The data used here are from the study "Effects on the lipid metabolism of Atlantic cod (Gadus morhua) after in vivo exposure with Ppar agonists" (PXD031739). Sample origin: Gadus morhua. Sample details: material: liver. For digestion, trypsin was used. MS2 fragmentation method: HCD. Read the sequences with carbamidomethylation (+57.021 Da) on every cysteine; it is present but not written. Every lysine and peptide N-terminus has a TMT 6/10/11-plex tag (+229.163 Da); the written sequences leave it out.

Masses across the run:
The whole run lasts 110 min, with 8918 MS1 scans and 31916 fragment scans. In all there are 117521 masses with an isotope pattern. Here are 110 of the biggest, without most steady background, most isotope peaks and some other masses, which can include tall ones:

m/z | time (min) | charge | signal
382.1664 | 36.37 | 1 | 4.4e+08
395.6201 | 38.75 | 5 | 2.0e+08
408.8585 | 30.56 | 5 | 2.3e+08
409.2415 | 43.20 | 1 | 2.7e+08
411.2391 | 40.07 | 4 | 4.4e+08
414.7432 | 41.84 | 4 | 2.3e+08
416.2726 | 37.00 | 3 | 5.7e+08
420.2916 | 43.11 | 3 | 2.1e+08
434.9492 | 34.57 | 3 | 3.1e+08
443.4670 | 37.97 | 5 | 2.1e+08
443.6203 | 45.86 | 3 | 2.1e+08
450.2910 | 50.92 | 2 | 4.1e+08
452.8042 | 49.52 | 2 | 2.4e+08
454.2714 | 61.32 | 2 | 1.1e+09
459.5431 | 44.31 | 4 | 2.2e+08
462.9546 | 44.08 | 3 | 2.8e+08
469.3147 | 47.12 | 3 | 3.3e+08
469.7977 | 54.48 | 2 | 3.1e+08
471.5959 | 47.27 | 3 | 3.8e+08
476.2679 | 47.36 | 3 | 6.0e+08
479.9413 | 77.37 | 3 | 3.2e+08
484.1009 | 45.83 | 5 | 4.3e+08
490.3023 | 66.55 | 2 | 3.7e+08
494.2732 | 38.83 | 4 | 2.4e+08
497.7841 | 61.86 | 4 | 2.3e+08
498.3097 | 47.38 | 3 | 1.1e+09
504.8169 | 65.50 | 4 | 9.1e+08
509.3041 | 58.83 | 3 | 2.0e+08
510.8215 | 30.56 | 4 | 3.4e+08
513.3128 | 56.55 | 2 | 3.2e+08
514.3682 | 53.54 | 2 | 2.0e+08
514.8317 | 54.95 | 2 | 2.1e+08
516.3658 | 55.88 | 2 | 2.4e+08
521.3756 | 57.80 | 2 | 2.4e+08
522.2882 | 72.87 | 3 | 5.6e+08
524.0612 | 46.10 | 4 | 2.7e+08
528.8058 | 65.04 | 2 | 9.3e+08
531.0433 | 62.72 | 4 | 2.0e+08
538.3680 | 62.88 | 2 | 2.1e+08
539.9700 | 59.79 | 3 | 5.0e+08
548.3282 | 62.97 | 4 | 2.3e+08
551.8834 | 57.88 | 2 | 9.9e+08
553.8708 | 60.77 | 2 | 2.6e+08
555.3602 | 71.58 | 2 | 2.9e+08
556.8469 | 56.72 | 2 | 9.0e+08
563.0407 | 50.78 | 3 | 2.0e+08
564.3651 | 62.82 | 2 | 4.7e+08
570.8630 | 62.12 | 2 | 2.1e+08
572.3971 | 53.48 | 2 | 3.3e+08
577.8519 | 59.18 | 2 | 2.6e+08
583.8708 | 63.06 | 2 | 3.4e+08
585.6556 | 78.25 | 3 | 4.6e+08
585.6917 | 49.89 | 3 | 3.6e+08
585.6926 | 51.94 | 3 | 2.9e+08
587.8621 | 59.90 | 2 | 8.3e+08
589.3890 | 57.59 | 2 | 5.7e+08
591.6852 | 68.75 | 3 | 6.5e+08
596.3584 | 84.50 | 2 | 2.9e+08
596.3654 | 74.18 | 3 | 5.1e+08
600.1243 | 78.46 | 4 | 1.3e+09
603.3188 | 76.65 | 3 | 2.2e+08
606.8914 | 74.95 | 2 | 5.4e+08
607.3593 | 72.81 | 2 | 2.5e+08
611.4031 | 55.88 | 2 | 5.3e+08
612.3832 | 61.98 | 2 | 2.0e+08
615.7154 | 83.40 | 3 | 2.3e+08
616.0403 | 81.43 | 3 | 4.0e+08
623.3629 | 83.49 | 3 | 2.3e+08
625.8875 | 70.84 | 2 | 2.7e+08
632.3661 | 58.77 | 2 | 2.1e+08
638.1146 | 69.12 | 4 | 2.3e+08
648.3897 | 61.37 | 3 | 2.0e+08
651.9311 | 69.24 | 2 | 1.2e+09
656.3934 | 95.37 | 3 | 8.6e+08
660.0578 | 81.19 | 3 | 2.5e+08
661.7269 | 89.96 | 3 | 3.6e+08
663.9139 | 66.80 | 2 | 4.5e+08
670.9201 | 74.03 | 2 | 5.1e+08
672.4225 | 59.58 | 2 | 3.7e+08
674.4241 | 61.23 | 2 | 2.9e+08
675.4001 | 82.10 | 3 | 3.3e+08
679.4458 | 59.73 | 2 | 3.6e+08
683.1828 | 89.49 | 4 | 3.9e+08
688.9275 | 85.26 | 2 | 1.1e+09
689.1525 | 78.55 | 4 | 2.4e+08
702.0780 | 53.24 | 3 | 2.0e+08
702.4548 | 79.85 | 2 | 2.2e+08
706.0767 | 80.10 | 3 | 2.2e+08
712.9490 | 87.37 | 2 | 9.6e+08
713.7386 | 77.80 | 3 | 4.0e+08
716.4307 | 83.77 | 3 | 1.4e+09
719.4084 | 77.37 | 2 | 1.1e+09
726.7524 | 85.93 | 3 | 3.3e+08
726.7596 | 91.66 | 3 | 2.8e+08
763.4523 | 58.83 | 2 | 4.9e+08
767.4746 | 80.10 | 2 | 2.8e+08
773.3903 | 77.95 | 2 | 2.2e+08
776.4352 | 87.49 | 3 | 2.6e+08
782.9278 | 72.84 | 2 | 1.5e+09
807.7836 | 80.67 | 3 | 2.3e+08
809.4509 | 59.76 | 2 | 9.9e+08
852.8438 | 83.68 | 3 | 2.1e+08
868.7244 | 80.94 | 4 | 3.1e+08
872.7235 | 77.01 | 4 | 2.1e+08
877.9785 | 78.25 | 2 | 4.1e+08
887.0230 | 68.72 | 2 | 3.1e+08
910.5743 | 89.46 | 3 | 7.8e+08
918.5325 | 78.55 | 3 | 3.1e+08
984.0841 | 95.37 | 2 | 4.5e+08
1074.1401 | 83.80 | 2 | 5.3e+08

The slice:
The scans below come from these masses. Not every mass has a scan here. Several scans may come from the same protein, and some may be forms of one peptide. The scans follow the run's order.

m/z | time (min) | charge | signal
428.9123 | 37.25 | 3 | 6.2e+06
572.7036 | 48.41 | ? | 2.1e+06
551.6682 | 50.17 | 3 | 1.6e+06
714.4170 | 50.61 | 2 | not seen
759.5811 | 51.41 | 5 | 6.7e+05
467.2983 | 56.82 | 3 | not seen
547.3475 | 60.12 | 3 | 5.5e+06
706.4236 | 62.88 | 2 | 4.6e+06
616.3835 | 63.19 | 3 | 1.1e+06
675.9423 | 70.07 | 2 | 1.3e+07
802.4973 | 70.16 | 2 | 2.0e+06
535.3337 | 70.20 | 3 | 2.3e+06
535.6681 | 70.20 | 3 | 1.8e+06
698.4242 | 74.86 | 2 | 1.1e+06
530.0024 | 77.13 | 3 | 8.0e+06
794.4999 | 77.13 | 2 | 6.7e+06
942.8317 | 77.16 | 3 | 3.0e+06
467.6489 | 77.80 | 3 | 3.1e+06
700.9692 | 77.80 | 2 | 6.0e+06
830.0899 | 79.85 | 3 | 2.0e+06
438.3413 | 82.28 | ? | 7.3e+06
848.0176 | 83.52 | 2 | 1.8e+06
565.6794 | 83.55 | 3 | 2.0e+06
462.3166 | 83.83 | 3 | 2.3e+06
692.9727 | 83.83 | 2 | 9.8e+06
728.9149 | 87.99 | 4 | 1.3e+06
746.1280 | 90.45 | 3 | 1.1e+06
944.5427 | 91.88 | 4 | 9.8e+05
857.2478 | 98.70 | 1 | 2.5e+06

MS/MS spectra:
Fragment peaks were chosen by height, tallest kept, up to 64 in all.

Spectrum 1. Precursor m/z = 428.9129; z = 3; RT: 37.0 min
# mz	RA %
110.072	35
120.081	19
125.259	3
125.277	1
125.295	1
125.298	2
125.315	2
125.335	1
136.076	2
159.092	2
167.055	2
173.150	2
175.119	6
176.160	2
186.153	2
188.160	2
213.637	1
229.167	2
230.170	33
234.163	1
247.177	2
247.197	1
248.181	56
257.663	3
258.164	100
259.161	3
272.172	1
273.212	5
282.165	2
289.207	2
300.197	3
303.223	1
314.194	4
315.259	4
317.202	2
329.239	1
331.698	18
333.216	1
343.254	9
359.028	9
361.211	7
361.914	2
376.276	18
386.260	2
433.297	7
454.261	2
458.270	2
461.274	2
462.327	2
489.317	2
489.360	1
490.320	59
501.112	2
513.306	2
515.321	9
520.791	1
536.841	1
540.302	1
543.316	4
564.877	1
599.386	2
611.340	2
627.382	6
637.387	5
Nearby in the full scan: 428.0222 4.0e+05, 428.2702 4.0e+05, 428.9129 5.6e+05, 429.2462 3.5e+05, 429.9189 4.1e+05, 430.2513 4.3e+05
Best hit: unidentified

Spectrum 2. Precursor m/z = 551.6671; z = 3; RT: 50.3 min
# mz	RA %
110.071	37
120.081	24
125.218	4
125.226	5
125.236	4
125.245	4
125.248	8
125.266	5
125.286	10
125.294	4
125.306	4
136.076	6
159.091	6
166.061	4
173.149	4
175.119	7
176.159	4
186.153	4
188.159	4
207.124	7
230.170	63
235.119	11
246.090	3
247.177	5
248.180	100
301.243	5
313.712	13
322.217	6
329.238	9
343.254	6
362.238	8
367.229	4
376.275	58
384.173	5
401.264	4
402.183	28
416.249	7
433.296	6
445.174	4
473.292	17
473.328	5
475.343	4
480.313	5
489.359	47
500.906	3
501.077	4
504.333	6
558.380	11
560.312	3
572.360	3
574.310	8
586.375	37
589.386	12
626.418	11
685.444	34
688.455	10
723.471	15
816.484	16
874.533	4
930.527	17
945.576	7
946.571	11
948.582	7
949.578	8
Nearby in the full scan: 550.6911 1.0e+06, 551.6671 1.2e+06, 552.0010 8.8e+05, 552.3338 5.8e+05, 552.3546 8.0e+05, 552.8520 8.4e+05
Best hit: VSGIVMNPHIK
ID confidence: 99%
Other possibilities: nothing close
Ion assignments: 230.170 [cleaved tag], 376.275 [y1], 489.359 [y2], 110.071 [Imm-H], 586.375 [b4], 685.444 [b5], 473.292 [b3], 930.527 [b7], 816.484 [b6], 723.471 [y4], 313.712 [y3++], 626.418 [y3], 558.380 [a4], 235.119 [internal PH], 329.238 [b1], 362.238 [y4++], 574.310 [b9-NH3++], 207.124 [internal PH-CO], 301.243 [a1], 246.090 [internal MN]

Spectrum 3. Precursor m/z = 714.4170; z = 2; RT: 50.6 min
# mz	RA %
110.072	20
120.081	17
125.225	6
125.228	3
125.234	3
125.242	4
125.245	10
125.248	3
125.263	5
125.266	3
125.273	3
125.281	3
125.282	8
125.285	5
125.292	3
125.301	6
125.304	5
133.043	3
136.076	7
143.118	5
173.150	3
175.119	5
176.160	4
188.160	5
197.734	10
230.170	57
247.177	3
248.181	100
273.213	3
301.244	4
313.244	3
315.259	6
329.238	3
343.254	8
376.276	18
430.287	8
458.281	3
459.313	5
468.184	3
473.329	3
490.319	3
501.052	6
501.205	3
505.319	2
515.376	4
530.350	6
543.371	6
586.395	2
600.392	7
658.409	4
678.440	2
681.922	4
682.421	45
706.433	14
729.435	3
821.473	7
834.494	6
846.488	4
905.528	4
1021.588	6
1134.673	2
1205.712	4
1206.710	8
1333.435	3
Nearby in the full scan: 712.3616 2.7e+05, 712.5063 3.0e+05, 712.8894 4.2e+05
Best hit: LSLYQAM[Oxidation]K
ID confidence: 35%
Other possibilities: ISIYQAM[Oxidation]K (30%); LSIYQAM[Oxidation]K (30%)
Ion assignments, assuming the first: 230.170 [cleaved tag], 682.421 [precursor-CH4SO++], 376.276 [y1], 706.433 [b4], 343.254 [b1], 430.287 [b2], 136.076 [Imm-Y], 821.473 [y5-CH4SO], 1021.588 [y7-CH4SO], 315.259 [a1], 530.350 [y3-CH4SO], 834.494 [b5], 543.371 [b3], 459.313 [y2-CH4SO], 658.409 [y4-CH4SO], 515.376 [a3], 905.528 [b6], 678.440 [a4]

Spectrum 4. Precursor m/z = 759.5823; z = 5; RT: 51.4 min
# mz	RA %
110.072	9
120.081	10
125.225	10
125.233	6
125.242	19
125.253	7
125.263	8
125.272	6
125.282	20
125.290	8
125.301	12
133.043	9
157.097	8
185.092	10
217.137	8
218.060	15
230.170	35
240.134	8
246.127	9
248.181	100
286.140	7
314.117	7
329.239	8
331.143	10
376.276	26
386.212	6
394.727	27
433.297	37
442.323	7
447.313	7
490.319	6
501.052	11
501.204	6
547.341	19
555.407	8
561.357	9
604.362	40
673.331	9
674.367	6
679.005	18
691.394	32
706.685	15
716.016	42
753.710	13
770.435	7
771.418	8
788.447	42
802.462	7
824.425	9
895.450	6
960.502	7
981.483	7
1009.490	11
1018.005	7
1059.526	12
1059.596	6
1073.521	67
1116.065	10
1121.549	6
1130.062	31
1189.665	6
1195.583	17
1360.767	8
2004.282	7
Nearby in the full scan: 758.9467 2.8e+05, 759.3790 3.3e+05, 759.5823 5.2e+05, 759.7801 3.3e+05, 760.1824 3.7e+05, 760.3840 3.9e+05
Best hit: unidentified

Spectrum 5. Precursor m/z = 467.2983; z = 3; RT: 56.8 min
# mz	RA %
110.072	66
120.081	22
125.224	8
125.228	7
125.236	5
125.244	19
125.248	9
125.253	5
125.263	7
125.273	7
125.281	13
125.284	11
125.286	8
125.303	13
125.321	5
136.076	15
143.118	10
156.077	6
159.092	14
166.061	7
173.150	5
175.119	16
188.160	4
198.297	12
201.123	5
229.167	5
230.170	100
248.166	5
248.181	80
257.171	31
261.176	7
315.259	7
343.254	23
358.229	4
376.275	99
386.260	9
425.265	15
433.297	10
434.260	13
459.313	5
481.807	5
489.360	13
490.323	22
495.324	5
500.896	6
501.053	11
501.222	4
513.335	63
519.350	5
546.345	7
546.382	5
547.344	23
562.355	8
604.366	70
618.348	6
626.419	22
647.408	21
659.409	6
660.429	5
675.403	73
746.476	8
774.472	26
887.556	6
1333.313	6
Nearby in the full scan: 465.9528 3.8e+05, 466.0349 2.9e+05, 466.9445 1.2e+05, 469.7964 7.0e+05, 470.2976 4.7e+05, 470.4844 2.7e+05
Best hit: LFNAVIHK
ID confidence: 99%
Other possibilities: nothing close
Ion assignments: 230.170 [cleaved tag], 376.275 [y1], 675.403 [b4], 604.366 [b3], 110.072 [Imm-H], 513.335 [y2], 257.171 [y2++], 774.472 [b5], 343.254 [b1], 120.081 [Imm-F], 626.419 [y3], 490.323 [b2], 647.408 [a4], 746.476 [a5], 315.259 [a1], 887.556 [b6], 495.324 [y2-H2O]

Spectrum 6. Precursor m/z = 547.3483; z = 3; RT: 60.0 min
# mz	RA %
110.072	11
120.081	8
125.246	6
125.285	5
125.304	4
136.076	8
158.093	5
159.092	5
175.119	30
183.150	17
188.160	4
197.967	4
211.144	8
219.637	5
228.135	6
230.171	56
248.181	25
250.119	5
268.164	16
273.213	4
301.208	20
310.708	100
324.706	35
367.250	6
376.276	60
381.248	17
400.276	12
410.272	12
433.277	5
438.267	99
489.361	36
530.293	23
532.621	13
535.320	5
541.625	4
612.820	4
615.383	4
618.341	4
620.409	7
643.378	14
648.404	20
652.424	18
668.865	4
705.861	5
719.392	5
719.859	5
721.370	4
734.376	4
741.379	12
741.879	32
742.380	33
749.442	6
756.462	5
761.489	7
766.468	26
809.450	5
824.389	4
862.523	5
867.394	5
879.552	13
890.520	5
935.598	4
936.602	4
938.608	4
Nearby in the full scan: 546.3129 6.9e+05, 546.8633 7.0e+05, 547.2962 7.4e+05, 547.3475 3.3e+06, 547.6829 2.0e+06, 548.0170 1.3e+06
Best hit: AHPLILNYIK
ID confidence: 99%
Other possibilities: nothing close
Ion assignments: 438.267 [b2], 376.276 [y1], 230.171 [cleaved tag], 489.361 [y2], 324.706 [b4++], 766.468 [y4], 301.208 [b1], 648.404 [b4], 652.424 [y3], 183.150 [internal PL-CO], 381.248 [b5++], 268.164 [b3++], 879.552 [y5], 410.272 [a2], 110.072 [Imm-H], 136.076 [Imm-Y], 211.144 [internal PL], 761.489 [b5], 620.409 [a4], 228.135 [internal LN], 749.442 [y4-NH3], 535.320 [b3], 219.637 [b2++], 862.523 [y5-NH3], 273.213 [a1]

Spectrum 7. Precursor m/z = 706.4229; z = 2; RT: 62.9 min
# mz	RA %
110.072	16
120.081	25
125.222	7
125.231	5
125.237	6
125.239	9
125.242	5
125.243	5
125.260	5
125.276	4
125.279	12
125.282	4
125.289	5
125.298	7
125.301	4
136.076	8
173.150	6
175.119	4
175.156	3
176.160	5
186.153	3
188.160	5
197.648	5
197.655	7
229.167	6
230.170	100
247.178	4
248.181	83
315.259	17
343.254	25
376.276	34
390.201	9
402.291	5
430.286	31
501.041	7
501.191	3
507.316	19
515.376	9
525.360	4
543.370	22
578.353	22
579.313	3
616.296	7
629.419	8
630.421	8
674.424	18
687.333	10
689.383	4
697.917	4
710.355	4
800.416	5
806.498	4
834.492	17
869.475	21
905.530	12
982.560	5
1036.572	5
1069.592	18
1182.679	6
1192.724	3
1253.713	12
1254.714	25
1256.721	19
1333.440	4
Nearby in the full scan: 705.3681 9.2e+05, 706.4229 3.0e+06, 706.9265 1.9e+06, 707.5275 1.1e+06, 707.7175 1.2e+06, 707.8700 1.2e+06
Best hit: LSLYQAMK
ID confidence: 30%
Other possibilities: ISIYQAMK (30%); LSIYQAMK (30%)
Ion assignments, assuming the first: 230.170 [cleaved tag], 376.276 [y1], 430.286 [b2], 343.254 [b1], 578.353 [y3], 543.370 [b3], 869.475 [y5], 507.316 [y2], 1069.592 [y7], 834.492 [b5], 315.259 [a1], 905.530 [b6], 515.376 [a3], 136.076 [Imm-Y], 1036.572 [b7], 402.291 [a2], 982.560 [y6], 806.498 [a5], 689.383 [y4-NH3], 525.360 [b3-H2O]

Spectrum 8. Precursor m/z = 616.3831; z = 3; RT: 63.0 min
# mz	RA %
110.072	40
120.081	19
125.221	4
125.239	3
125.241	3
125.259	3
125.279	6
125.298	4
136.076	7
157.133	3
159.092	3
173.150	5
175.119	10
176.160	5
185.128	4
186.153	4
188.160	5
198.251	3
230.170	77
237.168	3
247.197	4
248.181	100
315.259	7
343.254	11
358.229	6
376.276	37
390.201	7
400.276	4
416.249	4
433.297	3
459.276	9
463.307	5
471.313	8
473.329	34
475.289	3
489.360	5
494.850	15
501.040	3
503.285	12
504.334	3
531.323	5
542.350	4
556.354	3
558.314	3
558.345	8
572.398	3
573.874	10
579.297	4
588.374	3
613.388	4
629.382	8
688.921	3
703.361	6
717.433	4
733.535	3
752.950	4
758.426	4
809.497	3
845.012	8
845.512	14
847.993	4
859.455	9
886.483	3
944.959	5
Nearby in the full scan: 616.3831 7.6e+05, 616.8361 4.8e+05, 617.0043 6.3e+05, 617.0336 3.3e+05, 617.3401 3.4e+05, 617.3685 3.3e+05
Best hit: LQAAMDAALKK
ID confidence: 99%
Other possibilities: nothing close
Ion assignments: 230.170 [cleaved tag], 376.276 [y1], 494.850 [y5++], 343.254 [b1], 859.455 [b6], 471.313 [b2], 315.259 [a1], 613.388 [b4], 542.350 [b3], 752.950 [y10++], 733.535 [y2], 688.921 [y9++]

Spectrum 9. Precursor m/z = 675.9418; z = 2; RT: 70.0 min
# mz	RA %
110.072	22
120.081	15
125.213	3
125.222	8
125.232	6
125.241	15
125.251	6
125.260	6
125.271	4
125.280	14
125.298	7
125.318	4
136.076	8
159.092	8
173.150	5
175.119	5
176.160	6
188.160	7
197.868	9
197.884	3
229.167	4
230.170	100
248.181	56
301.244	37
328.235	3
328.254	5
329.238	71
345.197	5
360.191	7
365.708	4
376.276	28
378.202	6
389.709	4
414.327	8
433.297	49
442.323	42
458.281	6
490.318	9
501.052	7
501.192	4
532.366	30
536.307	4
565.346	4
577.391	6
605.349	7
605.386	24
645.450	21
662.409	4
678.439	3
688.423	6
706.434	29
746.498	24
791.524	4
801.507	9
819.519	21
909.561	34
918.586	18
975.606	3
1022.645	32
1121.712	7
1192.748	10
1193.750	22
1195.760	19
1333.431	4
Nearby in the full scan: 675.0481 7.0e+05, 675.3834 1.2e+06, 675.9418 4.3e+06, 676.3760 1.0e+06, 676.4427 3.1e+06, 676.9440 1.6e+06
Best hit: none found

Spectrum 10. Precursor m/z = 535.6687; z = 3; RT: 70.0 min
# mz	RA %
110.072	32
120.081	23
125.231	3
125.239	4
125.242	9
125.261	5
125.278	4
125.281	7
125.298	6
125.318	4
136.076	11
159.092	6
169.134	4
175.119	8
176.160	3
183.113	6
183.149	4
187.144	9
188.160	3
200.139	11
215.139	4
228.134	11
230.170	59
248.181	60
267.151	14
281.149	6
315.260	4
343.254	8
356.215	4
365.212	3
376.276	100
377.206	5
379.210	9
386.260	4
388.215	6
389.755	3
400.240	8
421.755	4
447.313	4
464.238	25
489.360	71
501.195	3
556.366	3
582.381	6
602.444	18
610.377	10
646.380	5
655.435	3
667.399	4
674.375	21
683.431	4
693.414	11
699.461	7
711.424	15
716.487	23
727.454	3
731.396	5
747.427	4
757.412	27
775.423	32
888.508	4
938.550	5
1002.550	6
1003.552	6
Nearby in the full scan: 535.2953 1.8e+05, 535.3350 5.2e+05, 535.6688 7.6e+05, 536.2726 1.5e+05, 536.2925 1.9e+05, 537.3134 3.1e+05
Best hit: M[Oxidation]SPLTINLIK selected as M+1
ID confidence: 99%
Other possibilities: nothing close
Ion assignments: 376.276 [y1], 489.360 [y2], 230.170 [cleaved tag], 775.423 [b5], 757.412 [b5-H2O], 464.238 [b2], 716.487 [y4], 674.375 [b4], 602.444 [y3], 711.424 [b5-CH4SO], 200.139 [internal IN-CO], 228.134 [internal IN], 610.377 [b4-CH4SO], 187.144 [internal LT-CO], 400.240 [b2-CH4SO], 699.461 [y4-NH3], 1003.552 [b7 isotope], 1002.550 [b7], 377.206 [b1], 646.380 [a4], 938.550 [b7-CH4SO], 888.508 [b6], 747.427 [a5], 215.139 [internal LT]

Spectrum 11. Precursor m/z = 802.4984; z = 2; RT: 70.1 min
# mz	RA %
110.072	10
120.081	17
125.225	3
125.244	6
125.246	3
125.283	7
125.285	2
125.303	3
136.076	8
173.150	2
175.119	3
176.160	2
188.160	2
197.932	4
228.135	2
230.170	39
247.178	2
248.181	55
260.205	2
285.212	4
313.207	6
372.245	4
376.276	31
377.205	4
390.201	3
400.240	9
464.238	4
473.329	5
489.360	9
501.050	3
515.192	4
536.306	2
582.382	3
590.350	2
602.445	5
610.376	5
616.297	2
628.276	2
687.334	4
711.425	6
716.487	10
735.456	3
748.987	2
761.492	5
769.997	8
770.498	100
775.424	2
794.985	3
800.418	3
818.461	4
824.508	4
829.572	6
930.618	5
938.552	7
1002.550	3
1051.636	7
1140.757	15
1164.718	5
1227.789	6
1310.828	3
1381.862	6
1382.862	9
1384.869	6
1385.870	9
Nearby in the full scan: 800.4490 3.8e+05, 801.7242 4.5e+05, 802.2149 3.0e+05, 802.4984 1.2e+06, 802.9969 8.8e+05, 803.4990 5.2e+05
Best hit: M[Oxidation]SPLTINLIK
ID confidence: 99%
Other possibilities: nothing close
Ion assignments: 770.498 [precursor-CH4SO++], 230.170 [cleaved tag], 376.276 [y1], 1140.757 [y8], 716.487 [y4], 489.360 [y2], 400.240 [b2-CH4SO], 938.552 [b7-CH4SO], 1051.636 [b8-CH4SO], 711.425 [b5-CH4SO], 1227.789 [y9], 829.572 [y5], 1164.718 [b9-CH4SO], 930.618 [y6], 602.445 [y3], 610.376 [b4-CH4SO], 377.205 [b1], 824.508 [b6-CH4SO], 464.238 [b2], 1002.550 [b7], 775.424 [b5]

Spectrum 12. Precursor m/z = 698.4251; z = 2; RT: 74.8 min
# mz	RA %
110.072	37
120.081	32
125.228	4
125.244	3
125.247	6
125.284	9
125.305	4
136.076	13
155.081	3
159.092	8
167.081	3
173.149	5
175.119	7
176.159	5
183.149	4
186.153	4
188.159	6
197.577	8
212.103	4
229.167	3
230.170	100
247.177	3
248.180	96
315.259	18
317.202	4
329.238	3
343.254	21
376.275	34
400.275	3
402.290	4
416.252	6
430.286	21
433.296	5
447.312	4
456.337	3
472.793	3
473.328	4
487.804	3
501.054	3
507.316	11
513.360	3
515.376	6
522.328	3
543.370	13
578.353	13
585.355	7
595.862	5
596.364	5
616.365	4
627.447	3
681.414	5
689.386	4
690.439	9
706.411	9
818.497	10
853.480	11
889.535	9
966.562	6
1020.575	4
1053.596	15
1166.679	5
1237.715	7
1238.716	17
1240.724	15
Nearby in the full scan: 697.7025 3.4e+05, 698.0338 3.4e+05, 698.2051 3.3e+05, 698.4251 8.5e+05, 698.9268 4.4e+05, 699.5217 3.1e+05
Best hit: ISLFQAMK
ID confidence: 99%
Other possibilities: nothing close
Ion assignments: 230.170 [cleaved tag], 376.275 [y1], 120.081 [Imm-F], 430.286 [b2], 343.254 [b1], 315.259 [a1], 1053.596 [y7], 578.353 [y3], 543.370 [b3], 853.480 [y5], 507.316 [y2], 818.497 [b5], 690.439 [b4], 889.535 [b6], 706.411 [y4], 966.562 [y6], 515.376 [a3], 1020.575 [b7], 402.290 [a2], 689.386 [y4-NH3]

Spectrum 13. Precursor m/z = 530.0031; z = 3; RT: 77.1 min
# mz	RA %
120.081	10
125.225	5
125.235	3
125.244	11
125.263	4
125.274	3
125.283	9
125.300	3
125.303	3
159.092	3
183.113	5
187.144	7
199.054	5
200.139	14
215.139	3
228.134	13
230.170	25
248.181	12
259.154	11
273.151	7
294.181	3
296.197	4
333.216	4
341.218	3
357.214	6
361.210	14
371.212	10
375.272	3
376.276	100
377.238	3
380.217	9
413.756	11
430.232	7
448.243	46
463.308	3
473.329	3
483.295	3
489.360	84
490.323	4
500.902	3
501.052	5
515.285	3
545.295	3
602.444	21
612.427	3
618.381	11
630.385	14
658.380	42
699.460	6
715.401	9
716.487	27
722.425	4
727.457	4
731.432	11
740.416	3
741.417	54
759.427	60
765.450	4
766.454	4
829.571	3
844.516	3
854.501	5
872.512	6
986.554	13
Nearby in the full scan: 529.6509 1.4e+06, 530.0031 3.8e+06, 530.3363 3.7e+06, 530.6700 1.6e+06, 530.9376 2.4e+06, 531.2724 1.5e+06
Against scan 11, this peptide measures about 15.99 Da lighter. The peaks in common include scan 11's y1, y2, y3, y4 and y5. Shifted by that mass: scan 11's b1 to 361.210, b2 to 448.243, b5 to 759.427, b7 to 986.554.
Best hit: MSPLTINLIK
ID confidence: 99%
Other possibilities: nothing close
Ion assignments: 376.276 [y1], 489.360 [y2], 759.427 [b5], 741.417 [b5-H2O], 448.243 [b2], 658.380 [b4], 716.487 [y4], 230.170 [cleaved tag], 602.444 [y3], 630.385 [a4], 361.210 [b1], 200.139 [internal IN-CO], 986.554 [b7], 228.134 [internal IN], 731.432 [a5], 187.144 [internal LT-CO], 430.232 [b2-H2O], 699.460 [y4-NH3], 872.512 [b6], 854.501 [b6-H2O], 333.216 [a1], 215.139 [internal LT], 545.295 [b3], 844.516 [a6], 829.571 [y5], 341.218 [internal INL]

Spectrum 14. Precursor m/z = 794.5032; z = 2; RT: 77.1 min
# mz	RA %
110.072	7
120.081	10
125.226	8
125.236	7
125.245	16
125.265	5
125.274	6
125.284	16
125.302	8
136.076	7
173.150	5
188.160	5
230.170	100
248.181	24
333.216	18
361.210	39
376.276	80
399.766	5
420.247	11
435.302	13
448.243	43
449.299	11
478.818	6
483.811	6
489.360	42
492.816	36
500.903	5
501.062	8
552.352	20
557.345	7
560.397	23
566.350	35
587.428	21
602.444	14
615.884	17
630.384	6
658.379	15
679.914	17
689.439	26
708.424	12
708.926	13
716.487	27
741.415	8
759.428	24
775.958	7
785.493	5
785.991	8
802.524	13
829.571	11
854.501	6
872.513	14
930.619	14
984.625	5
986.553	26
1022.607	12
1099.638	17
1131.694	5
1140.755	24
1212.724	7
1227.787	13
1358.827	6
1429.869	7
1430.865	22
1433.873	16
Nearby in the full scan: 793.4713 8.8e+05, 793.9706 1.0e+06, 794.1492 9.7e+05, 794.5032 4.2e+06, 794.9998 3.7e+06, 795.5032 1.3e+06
Same neutral mass as scan 13, in a different charge state and at about the same time. Shared peaks include scan 13's b5, b6, b7, y1, y2, y3, y4 and y5.
Best hit: MSPLTINLIK
ID confidence: 90%
Other possibilities: nothing close
Ion assignments: 230.170 [cleaved tag], 376.276 [y1], 448.243 [b2], 489.360 [y2], 361.210 [b1], 716.487 [y4], 986.553 [b7], 759.428 [b5], 1140.755 [y8], 333.216 [a1], 1099.638 [b8], 658.379 [b4], 930.619 [y6], 602.444 [y3], 872.513 [b6], 1227.787 [y9], 829.571 [y5], 420.247 [a2], 785.991 [precursor-NH3++], 741.415 [b5-H2O], 1212.724 [b9], 630.384 [a4], 854.501 [b6-H2O], 785.493 [precursor-H2O++]
Further peaks fit a co-eluting peptide: KPNVSFVQGYIEALK (3+, m/z 794.14): 560.397 [y3], 689.439 [y4], 802.524 [y5], 984.625 [b5], 1022.607 [y7], 1131.694 [b6], 1358.827 [b8]

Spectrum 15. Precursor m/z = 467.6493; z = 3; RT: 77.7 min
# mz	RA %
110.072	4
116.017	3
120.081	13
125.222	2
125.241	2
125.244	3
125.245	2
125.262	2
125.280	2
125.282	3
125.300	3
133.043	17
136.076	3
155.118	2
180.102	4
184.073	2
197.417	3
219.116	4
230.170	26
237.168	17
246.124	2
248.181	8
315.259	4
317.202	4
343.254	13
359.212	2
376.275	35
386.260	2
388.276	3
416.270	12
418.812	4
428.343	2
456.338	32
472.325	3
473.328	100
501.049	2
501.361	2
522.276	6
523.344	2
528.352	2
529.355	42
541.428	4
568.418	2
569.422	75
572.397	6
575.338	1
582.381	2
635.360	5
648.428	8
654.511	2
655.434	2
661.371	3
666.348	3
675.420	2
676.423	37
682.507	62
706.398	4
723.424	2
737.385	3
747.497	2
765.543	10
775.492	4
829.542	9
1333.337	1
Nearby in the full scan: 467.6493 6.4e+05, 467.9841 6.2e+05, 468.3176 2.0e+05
Best hit: ILLLM[Oxidation]VPK
ID confidence: 99%
Other possibilities: nothing close
Ion assignments: 473.328 [y2], 569.422 [b3], 682.507 [b4], 376.275 [y1], 456.338 [b2], 230.170 [cleaved tag], 237.168 [y2++], 343.254 [b1], 765.543 [b5-CH4SO], 829.542 [b5], 572.397 [y3], 315.259 [a1], 541.428 [a3], 654.511 [a4], 428.343 [a2], 655.434 [y4-CH4SO]

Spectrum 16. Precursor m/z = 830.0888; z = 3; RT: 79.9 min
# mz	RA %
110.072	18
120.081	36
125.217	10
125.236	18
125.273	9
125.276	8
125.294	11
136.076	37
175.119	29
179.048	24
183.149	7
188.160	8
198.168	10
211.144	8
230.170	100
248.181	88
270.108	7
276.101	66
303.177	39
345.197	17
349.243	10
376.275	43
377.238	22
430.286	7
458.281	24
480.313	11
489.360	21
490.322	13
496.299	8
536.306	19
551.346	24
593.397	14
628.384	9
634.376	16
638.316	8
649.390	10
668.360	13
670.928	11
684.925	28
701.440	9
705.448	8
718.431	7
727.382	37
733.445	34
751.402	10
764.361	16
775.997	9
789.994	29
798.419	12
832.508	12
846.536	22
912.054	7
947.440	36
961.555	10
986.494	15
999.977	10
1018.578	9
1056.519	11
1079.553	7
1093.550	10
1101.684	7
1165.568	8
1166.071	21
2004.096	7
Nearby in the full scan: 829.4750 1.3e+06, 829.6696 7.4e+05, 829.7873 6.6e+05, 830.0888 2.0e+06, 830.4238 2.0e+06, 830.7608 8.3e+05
Best hit: FISGVVEGFYGRPWTMEQR
ID confidence: 90%
Other possibilities: nothing close
Ion assignments: 230.170 [cleaved tag], 303.177 [y2], 136.076 [Imm-Y], 120.081 [Imm-F], 947.440 [y7], 733.445 [b5], 175.119 [y1], 377.238 [b1], 634.376 [b4], 764.361 [y12++], 490.322 [b2], 832.508 [b6], 1056.519 [y18++], 349.243 [a1], 961.555 [b7], 999.977 [y17++], 1093.550 [b17++], 1018.578 [b8], 705.448 [a5]

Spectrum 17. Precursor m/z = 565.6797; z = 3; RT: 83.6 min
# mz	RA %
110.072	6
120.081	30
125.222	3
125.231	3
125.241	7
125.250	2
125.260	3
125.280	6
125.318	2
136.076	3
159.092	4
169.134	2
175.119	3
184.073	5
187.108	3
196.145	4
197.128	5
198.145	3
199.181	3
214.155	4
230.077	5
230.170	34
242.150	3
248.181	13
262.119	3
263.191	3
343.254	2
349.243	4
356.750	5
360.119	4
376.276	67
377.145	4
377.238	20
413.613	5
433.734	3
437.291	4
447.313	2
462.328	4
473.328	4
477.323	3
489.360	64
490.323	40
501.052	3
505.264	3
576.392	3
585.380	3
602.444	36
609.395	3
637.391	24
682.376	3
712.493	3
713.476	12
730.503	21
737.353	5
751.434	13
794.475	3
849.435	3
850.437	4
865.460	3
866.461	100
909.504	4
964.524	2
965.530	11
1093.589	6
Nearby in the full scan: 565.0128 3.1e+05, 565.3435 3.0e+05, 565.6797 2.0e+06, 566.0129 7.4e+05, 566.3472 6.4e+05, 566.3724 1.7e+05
Best hit: FLFNDVQLLK
ID confidence: 99%
Other possibilities: nothing close
Ion assignments: 866.461 [b5], 376.276 [y1], 489.360 [y2], 490.323 [b2], 602.444 [y3], 230.170 [cleaved tag], 120.081 [Imm-F], 637.391 [b3], 730.503 [y4], 377.238 [b1], 751.434 [b4], 713.476 [y4-NH3], 965.530 [b6], 1093.589 [b7], 230.077 [internal ND], 462.328 [a2], 349.243 [a1], 377.145 [internal FND], 214.155 [internal QL-CO], 849.435 [b5-NH3], 262.119 [internal FN], 712.493 [y4-H2O], 609.395 [a3], 242.150 [internal QL]

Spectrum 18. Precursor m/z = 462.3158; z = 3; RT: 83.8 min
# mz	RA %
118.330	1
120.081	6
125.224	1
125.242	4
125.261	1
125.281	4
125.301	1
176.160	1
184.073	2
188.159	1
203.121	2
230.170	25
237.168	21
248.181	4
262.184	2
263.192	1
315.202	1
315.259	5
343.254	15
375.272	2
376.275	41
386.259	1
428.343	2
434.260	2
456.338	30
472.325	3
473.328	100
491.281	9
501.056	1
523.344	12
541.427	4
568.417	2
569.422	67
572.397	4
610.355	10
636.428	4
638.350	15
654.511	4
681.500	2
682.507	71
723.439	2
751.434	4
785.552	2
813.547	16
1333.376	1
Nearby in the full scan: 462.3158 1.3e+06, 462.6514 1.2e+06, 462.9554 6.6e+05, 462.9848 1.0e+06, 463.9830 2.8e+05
Against scan 15, the neutral mass is about 16.00 Da lighter. Recurring here: scan 15's b1, b2, b3, b4, y1, y2, y2++ and y3. Moved by the same mass: that scan's b5 to 813.547.
Best hit: ILLLMVPK
ID confidence: 99%
Other possibilities: nothing close
Ion assignments: 473.328 [y2], 682.507 [b4], 569.422 [b3], 376.275 [y1], 456.338 [b2], 230.170 [cleaved tag], 237.168 [y2++], 813.547 [b5], 343.254 [b1], 315.259 [a1], 541.427 [a3], 654.511 [a4], 572.397 [y3], 785.552 [a5], 428.343 [a2]

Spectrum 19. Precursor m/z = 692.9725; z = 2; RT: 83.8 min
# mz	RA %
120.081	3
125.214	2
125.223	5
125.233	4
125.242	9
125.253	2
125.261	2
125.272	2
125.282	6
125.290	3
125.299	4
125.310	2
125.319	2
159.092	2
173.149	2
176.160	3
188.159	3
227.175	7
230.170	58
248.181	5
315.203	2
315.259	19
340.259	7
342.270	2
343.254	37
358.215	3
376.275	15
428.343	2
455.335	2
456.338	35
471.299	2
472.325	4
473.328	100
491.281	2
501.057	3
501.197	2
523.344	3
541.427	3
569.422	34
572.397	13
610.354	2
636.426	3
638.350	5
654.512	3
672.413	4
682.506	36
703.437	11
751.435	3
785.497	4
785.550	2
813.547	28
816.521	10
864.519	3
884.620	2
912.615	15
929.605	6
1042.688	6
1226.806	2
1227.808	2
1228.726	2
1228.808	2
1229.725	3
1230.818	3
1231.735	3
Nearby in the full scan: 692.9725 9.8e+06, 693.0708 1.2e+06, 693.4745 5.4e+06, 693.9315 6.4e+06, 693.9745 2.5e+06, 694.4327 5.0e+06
Same neutral mass as scan 18, at another charge and at about the same time. Recurring here: scan 18's b1, b2, b3, b4, b5, y1, y2 and y3.
Best hit: ILLLMVPK
ID confidence: 99%
Other possibilities: nothing close
Ion assignments: 473.328 [y2], 230.170 [cleaved tag], 343.254 [b1], 682.506 [b4], 456.338 [b2], 569.422 [b3], 813.547 [b5], 315.259 [a1], 912.615 [b6], 376.275 [y1], 572.397 [y3], 703.437 [y4], 816.521 [y5], 227.175 [internal LL], 340.259 [internal LLL], 929.605 [y6], 1042.688 [y7], 541.427 [a3], 358.215 [internal LLM], 654.512 [a4], 785.550 [a5], 884.620 [a6], 428.343 [a2], 471.299 [internal LLLM]
Further peaks fit a co-eluting peptide: GFGFILFK (2+, m/z 693.93): 491.281 [b3], 523.344 [y2], 636.426 [y3], 638.350 [b4], 751.435 [b5], 864.519 [b6]

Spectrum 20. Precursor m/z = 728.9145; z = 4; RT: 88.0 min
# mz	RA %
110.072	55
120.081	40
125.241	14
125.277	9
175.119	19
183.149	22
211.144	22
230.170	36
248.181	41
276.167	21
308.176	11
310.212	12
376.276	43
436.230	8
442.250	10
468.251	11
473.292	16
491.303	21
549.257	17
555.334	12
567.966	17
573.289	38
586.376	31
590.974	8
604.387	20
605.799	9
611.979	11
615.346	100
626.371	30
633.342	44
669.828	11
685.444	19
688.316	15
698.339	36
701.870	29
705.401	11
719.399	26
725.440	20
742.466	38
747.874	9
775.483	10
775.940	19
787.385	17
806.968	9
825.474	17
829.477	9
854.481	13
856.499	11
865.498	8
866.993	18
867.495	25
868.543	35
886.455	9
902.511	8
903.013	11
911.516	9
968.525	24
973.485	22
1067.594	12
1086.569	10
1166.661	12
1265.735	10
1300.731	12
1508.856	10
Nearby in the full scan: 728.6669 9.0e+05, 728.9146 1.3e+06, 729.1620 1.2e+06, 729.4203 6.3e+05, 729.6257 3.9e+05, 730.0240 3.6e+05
Best hit: PDLAVENVVVHPLVLLSVVDHFNR selected as M+2
ID confidence: 99%
Other possibilities: nothing close
Ion assignments: 110.072 [Imm-H], 120.081 [Imm-F], 573.289 [y4], 230.170 [cleaved tag], 626.371 [b4], 968.525 [b7], 973.485 [y8], 725.440 [b5], 175.119 [y1], 787.385 [y6], 688.316 [y5], 854.481 [b6], 555.334 [b3], 310.212 [internal PLV], 1166.661 [b9], 1067.594 [b8], 856.499 [b14++], 1265.735 [b10], 1086.569 [y9], 1508.856 [y13], 442.250 [b2], 886.455 [y7], 806.968 [b13++], 436.230 [y3]

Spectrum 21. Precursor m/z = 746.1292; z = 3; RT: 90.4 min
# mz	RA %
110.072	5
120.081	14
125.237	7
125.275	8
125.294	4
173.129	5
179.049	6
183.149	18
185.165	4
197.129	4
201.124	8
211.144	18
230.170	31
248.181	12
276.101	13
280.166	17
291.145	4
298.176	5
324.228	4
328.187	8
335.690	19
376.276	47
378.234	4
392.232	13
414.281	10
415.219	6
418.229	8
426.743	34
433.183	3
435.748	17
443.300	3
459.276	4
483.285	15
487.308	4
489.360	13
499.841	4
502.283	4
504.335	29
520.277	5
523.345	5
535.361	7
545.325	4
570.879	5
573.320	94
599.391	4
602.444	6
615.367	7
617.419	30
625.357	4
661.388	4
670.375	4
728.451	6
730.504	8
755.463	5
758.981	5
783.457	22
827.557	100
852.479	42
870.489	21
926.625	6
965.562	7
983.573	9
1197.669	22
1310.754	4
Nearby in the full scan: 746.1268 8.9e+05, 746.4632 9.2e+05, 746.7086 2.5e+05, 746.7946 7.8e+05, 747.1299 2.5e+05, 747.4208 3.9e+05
Best hit: ATGNPLSLVDLVPLLQK
ID confidence: 99%
Other possibilities: nothing close
Ion assignments: 827.557 [y5], 573.320 [b4], 376.276 [y1], 852.479 [b7-H2O], 230.170 [cleaved tag], 617.419 [y3], 504.335 [y2], 1197.669 [b10], 783.457 [b6], 870.489 [b7], 183.149 [internal PL-CO], 211.144 [internal PL], 280.166 [internal PLS-H2O], 414.281 [y5++], 983.573 [b8], 201.124 [internal LS], 328.187 [internal LVD], 730.504 [y4], 965.562 [b8-H2O], 415.219 [internal SLVD], 926.625 [y6], 755.463 [a6], 173.129 [internal LS-CO], 298.176 [internal PLS], 487.308 [y2-NH3], 545.325 [a4], 670.375 [b5], 324.228 [internal PLL], 625.357 [internal PLSLVD], 1310.754 [b11], 459.276 [b3], 197.129 [internal VP]

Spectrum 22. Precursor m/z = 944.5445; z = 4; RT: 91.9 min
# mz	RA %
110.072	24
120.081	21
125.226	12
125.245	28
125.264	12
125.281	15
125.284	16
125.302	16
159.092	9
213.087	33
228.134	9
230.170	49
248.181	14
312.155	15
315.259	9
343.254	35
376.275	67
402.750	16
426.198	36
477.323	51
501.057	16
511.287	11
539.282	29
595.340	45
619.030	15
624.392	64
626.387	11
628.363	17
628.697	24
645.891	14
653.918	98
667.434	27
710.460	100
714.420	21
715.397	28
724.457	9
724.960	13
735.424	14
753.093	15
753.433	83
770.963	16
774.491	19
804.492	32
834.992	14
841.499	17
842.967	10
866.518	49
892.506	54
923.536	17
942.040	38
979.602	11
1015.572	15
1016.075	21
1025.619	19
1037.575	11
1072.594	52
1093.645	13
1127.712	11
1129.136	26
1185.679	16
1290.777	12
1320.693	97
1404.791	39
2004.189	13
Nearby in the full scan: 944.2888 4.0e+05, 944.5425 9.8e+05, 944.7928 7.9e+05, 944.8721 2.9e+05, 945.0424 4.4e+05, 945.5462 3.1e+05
Best hit: LPINHPIIYHLQDVFNLLPDVNLLEFTK selected as M+1
ID confidence: 99%
Other possibilities: nothing close
Ion assignments: 753.433 [y4], 376.275 [y1], 624.392 [y3], 892.506 [b13++], 1072.594 [b16++], 477.323 [y2], 866.518 [y5], 230.170 [cleaved tag], 595.340 [b13+++], 1404.791 [y10], 942.040 [b14++], 426.198 [internal PDVN], 343.254 [b1], 213.087 [internal PD], 804.492 [b5], 539.282 [internal PDVNL], 715.397 [b16+++], 667.434 [b4], 1129.136 [b17++], 110.072 [Imm-H], 628.697 [b14+++ isotope], 1016.075 [b15++ isotope], 120.081 [Imm-F], 714.420 [b10++], 628.363 [b14+++], 402.750 [b5++], 1185.679 [b18++], 770.963 [b11++], 1015.572 [b15++], 753.093 [b17+++], 312.155 [internal PDV], 834.992 [b12++], 645.891 [b9++], 735.424 [y4-H2O], 1093.645 [y7], 1290.777 [b9], 979.602 [y6], 1127.712 [b8], 315.259 [a1], 228.134 [internal IN]

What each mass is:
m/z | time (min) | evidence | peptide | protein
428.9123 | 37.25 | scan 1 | unknown | -
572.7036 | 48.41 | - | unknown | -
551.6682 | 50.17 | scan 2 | VSGIVMNPHIK | Oligomycin sensitivity conferral protein (A0A8C5F8Y0)
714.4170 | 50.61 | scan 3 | LSLYQAM[Oxidation]K (I or L uncertain) | pleca
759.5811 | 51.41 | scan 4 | unknown | -
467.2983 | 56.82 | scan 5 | LFNAVIHK | pleca
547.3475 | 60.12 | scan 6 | AHPLILNYIK | SLC4A1
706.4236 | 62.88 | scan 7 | LSLYQAMK (I or L uncertain) | pleca
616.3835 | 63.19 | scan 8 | LQAAMDAALKK | pleca
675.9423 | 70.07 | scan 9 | unknown | -
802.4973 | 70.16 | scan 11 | M[Oxidation]SPLTINLIK | Oligomycin sensitivity conferral protein (A0A8C5F8Y0)
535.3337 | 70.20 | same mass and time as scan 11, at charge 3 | M[Oxidation]SPLTINLIK | Oligomycin sensitivity conferral protein (A0A8C5F8Y0)
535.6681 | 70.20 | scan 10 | M[Oxidation]SPLTINLIK selected as M+1 | Oligomycin sensitivity conferral protein (A0A8C5F8Y0)
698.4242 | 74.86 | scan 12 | ISLFQAMK | pleca
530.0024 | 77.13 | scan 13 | MSPLTINLIK | Oligomycin sensitivity conferral protein (A0A8C5F8Y0)
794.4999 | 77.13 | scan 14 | MSPLTINLIK | Oligomycin sensitivity conferral protein (A0A8C5F8Y0)
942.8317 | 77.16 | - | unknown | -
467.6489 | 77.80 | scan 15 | ILLLM[Oxidation]VPK | SLC4A1
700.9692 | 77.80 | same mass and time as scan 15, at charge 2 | ILLLM[Oxidation]VPK | SLC4A1
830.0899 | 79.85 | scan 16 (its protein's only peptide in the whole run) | FISGVVEGFYGRPWTMEQR | Protein O-GlcNAcase (A0A8C5AA40) (rests on one peptide)
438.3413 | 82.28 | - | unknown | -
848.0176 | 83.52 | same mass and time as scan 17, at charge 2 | FLFNDVQLLK | pleca
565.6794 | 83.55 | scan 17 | FLFNDVQLLK | pleca
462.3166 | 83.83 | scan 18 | ILLLMVPK | SLC4A1
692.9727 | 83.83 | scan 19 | ILLLMVPK | SLC4A1
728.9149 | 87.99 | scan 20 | PDLAVENVVVHPLVLLSVVDHFNR selected as M+2 | nudt7
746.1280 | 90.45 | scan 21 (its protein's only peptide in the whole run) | ATGNPLSLVDLVPLLQK | Huntingtin (A0A8C5F7R8) (rests on one peptide)
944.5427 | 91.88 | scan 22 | LPINHPIIYHLQDVFNLLPDVNLLEFTK selected as M+1 | nudt7
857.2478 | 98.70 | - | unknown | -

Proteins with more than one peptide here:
- Scans 2, 10, 11, 13 and 14: 2 peptides of Oligomycin sensitivity conferral protein (A0A8C5F8Y0). These scans cover residues 47-57 and 74-83 of its 185 residues.
- Scans 3, 5, 7, 8, 12 and 17: 5 peptides of Plectin a (pleca, A0A8C5AFW0). These scans cover residues 343-350, 602-611, 2691-2701, 3521-3528 and 3597-3604 of its 4708 residues.
- Scans 6, 15, 18 and 19: 2 peptides of Anion exchange protein (SLC4A1, A0A8C5BEH5). These scans cover residues 536-545 and 810-817 of its 910 residues.
- Scans 20 and 22: 2 peptides of MPN domain-containing protein (nudt7, A0A8C5D090). These scans cover residues 2-25 and 238-265 of its 348 residues.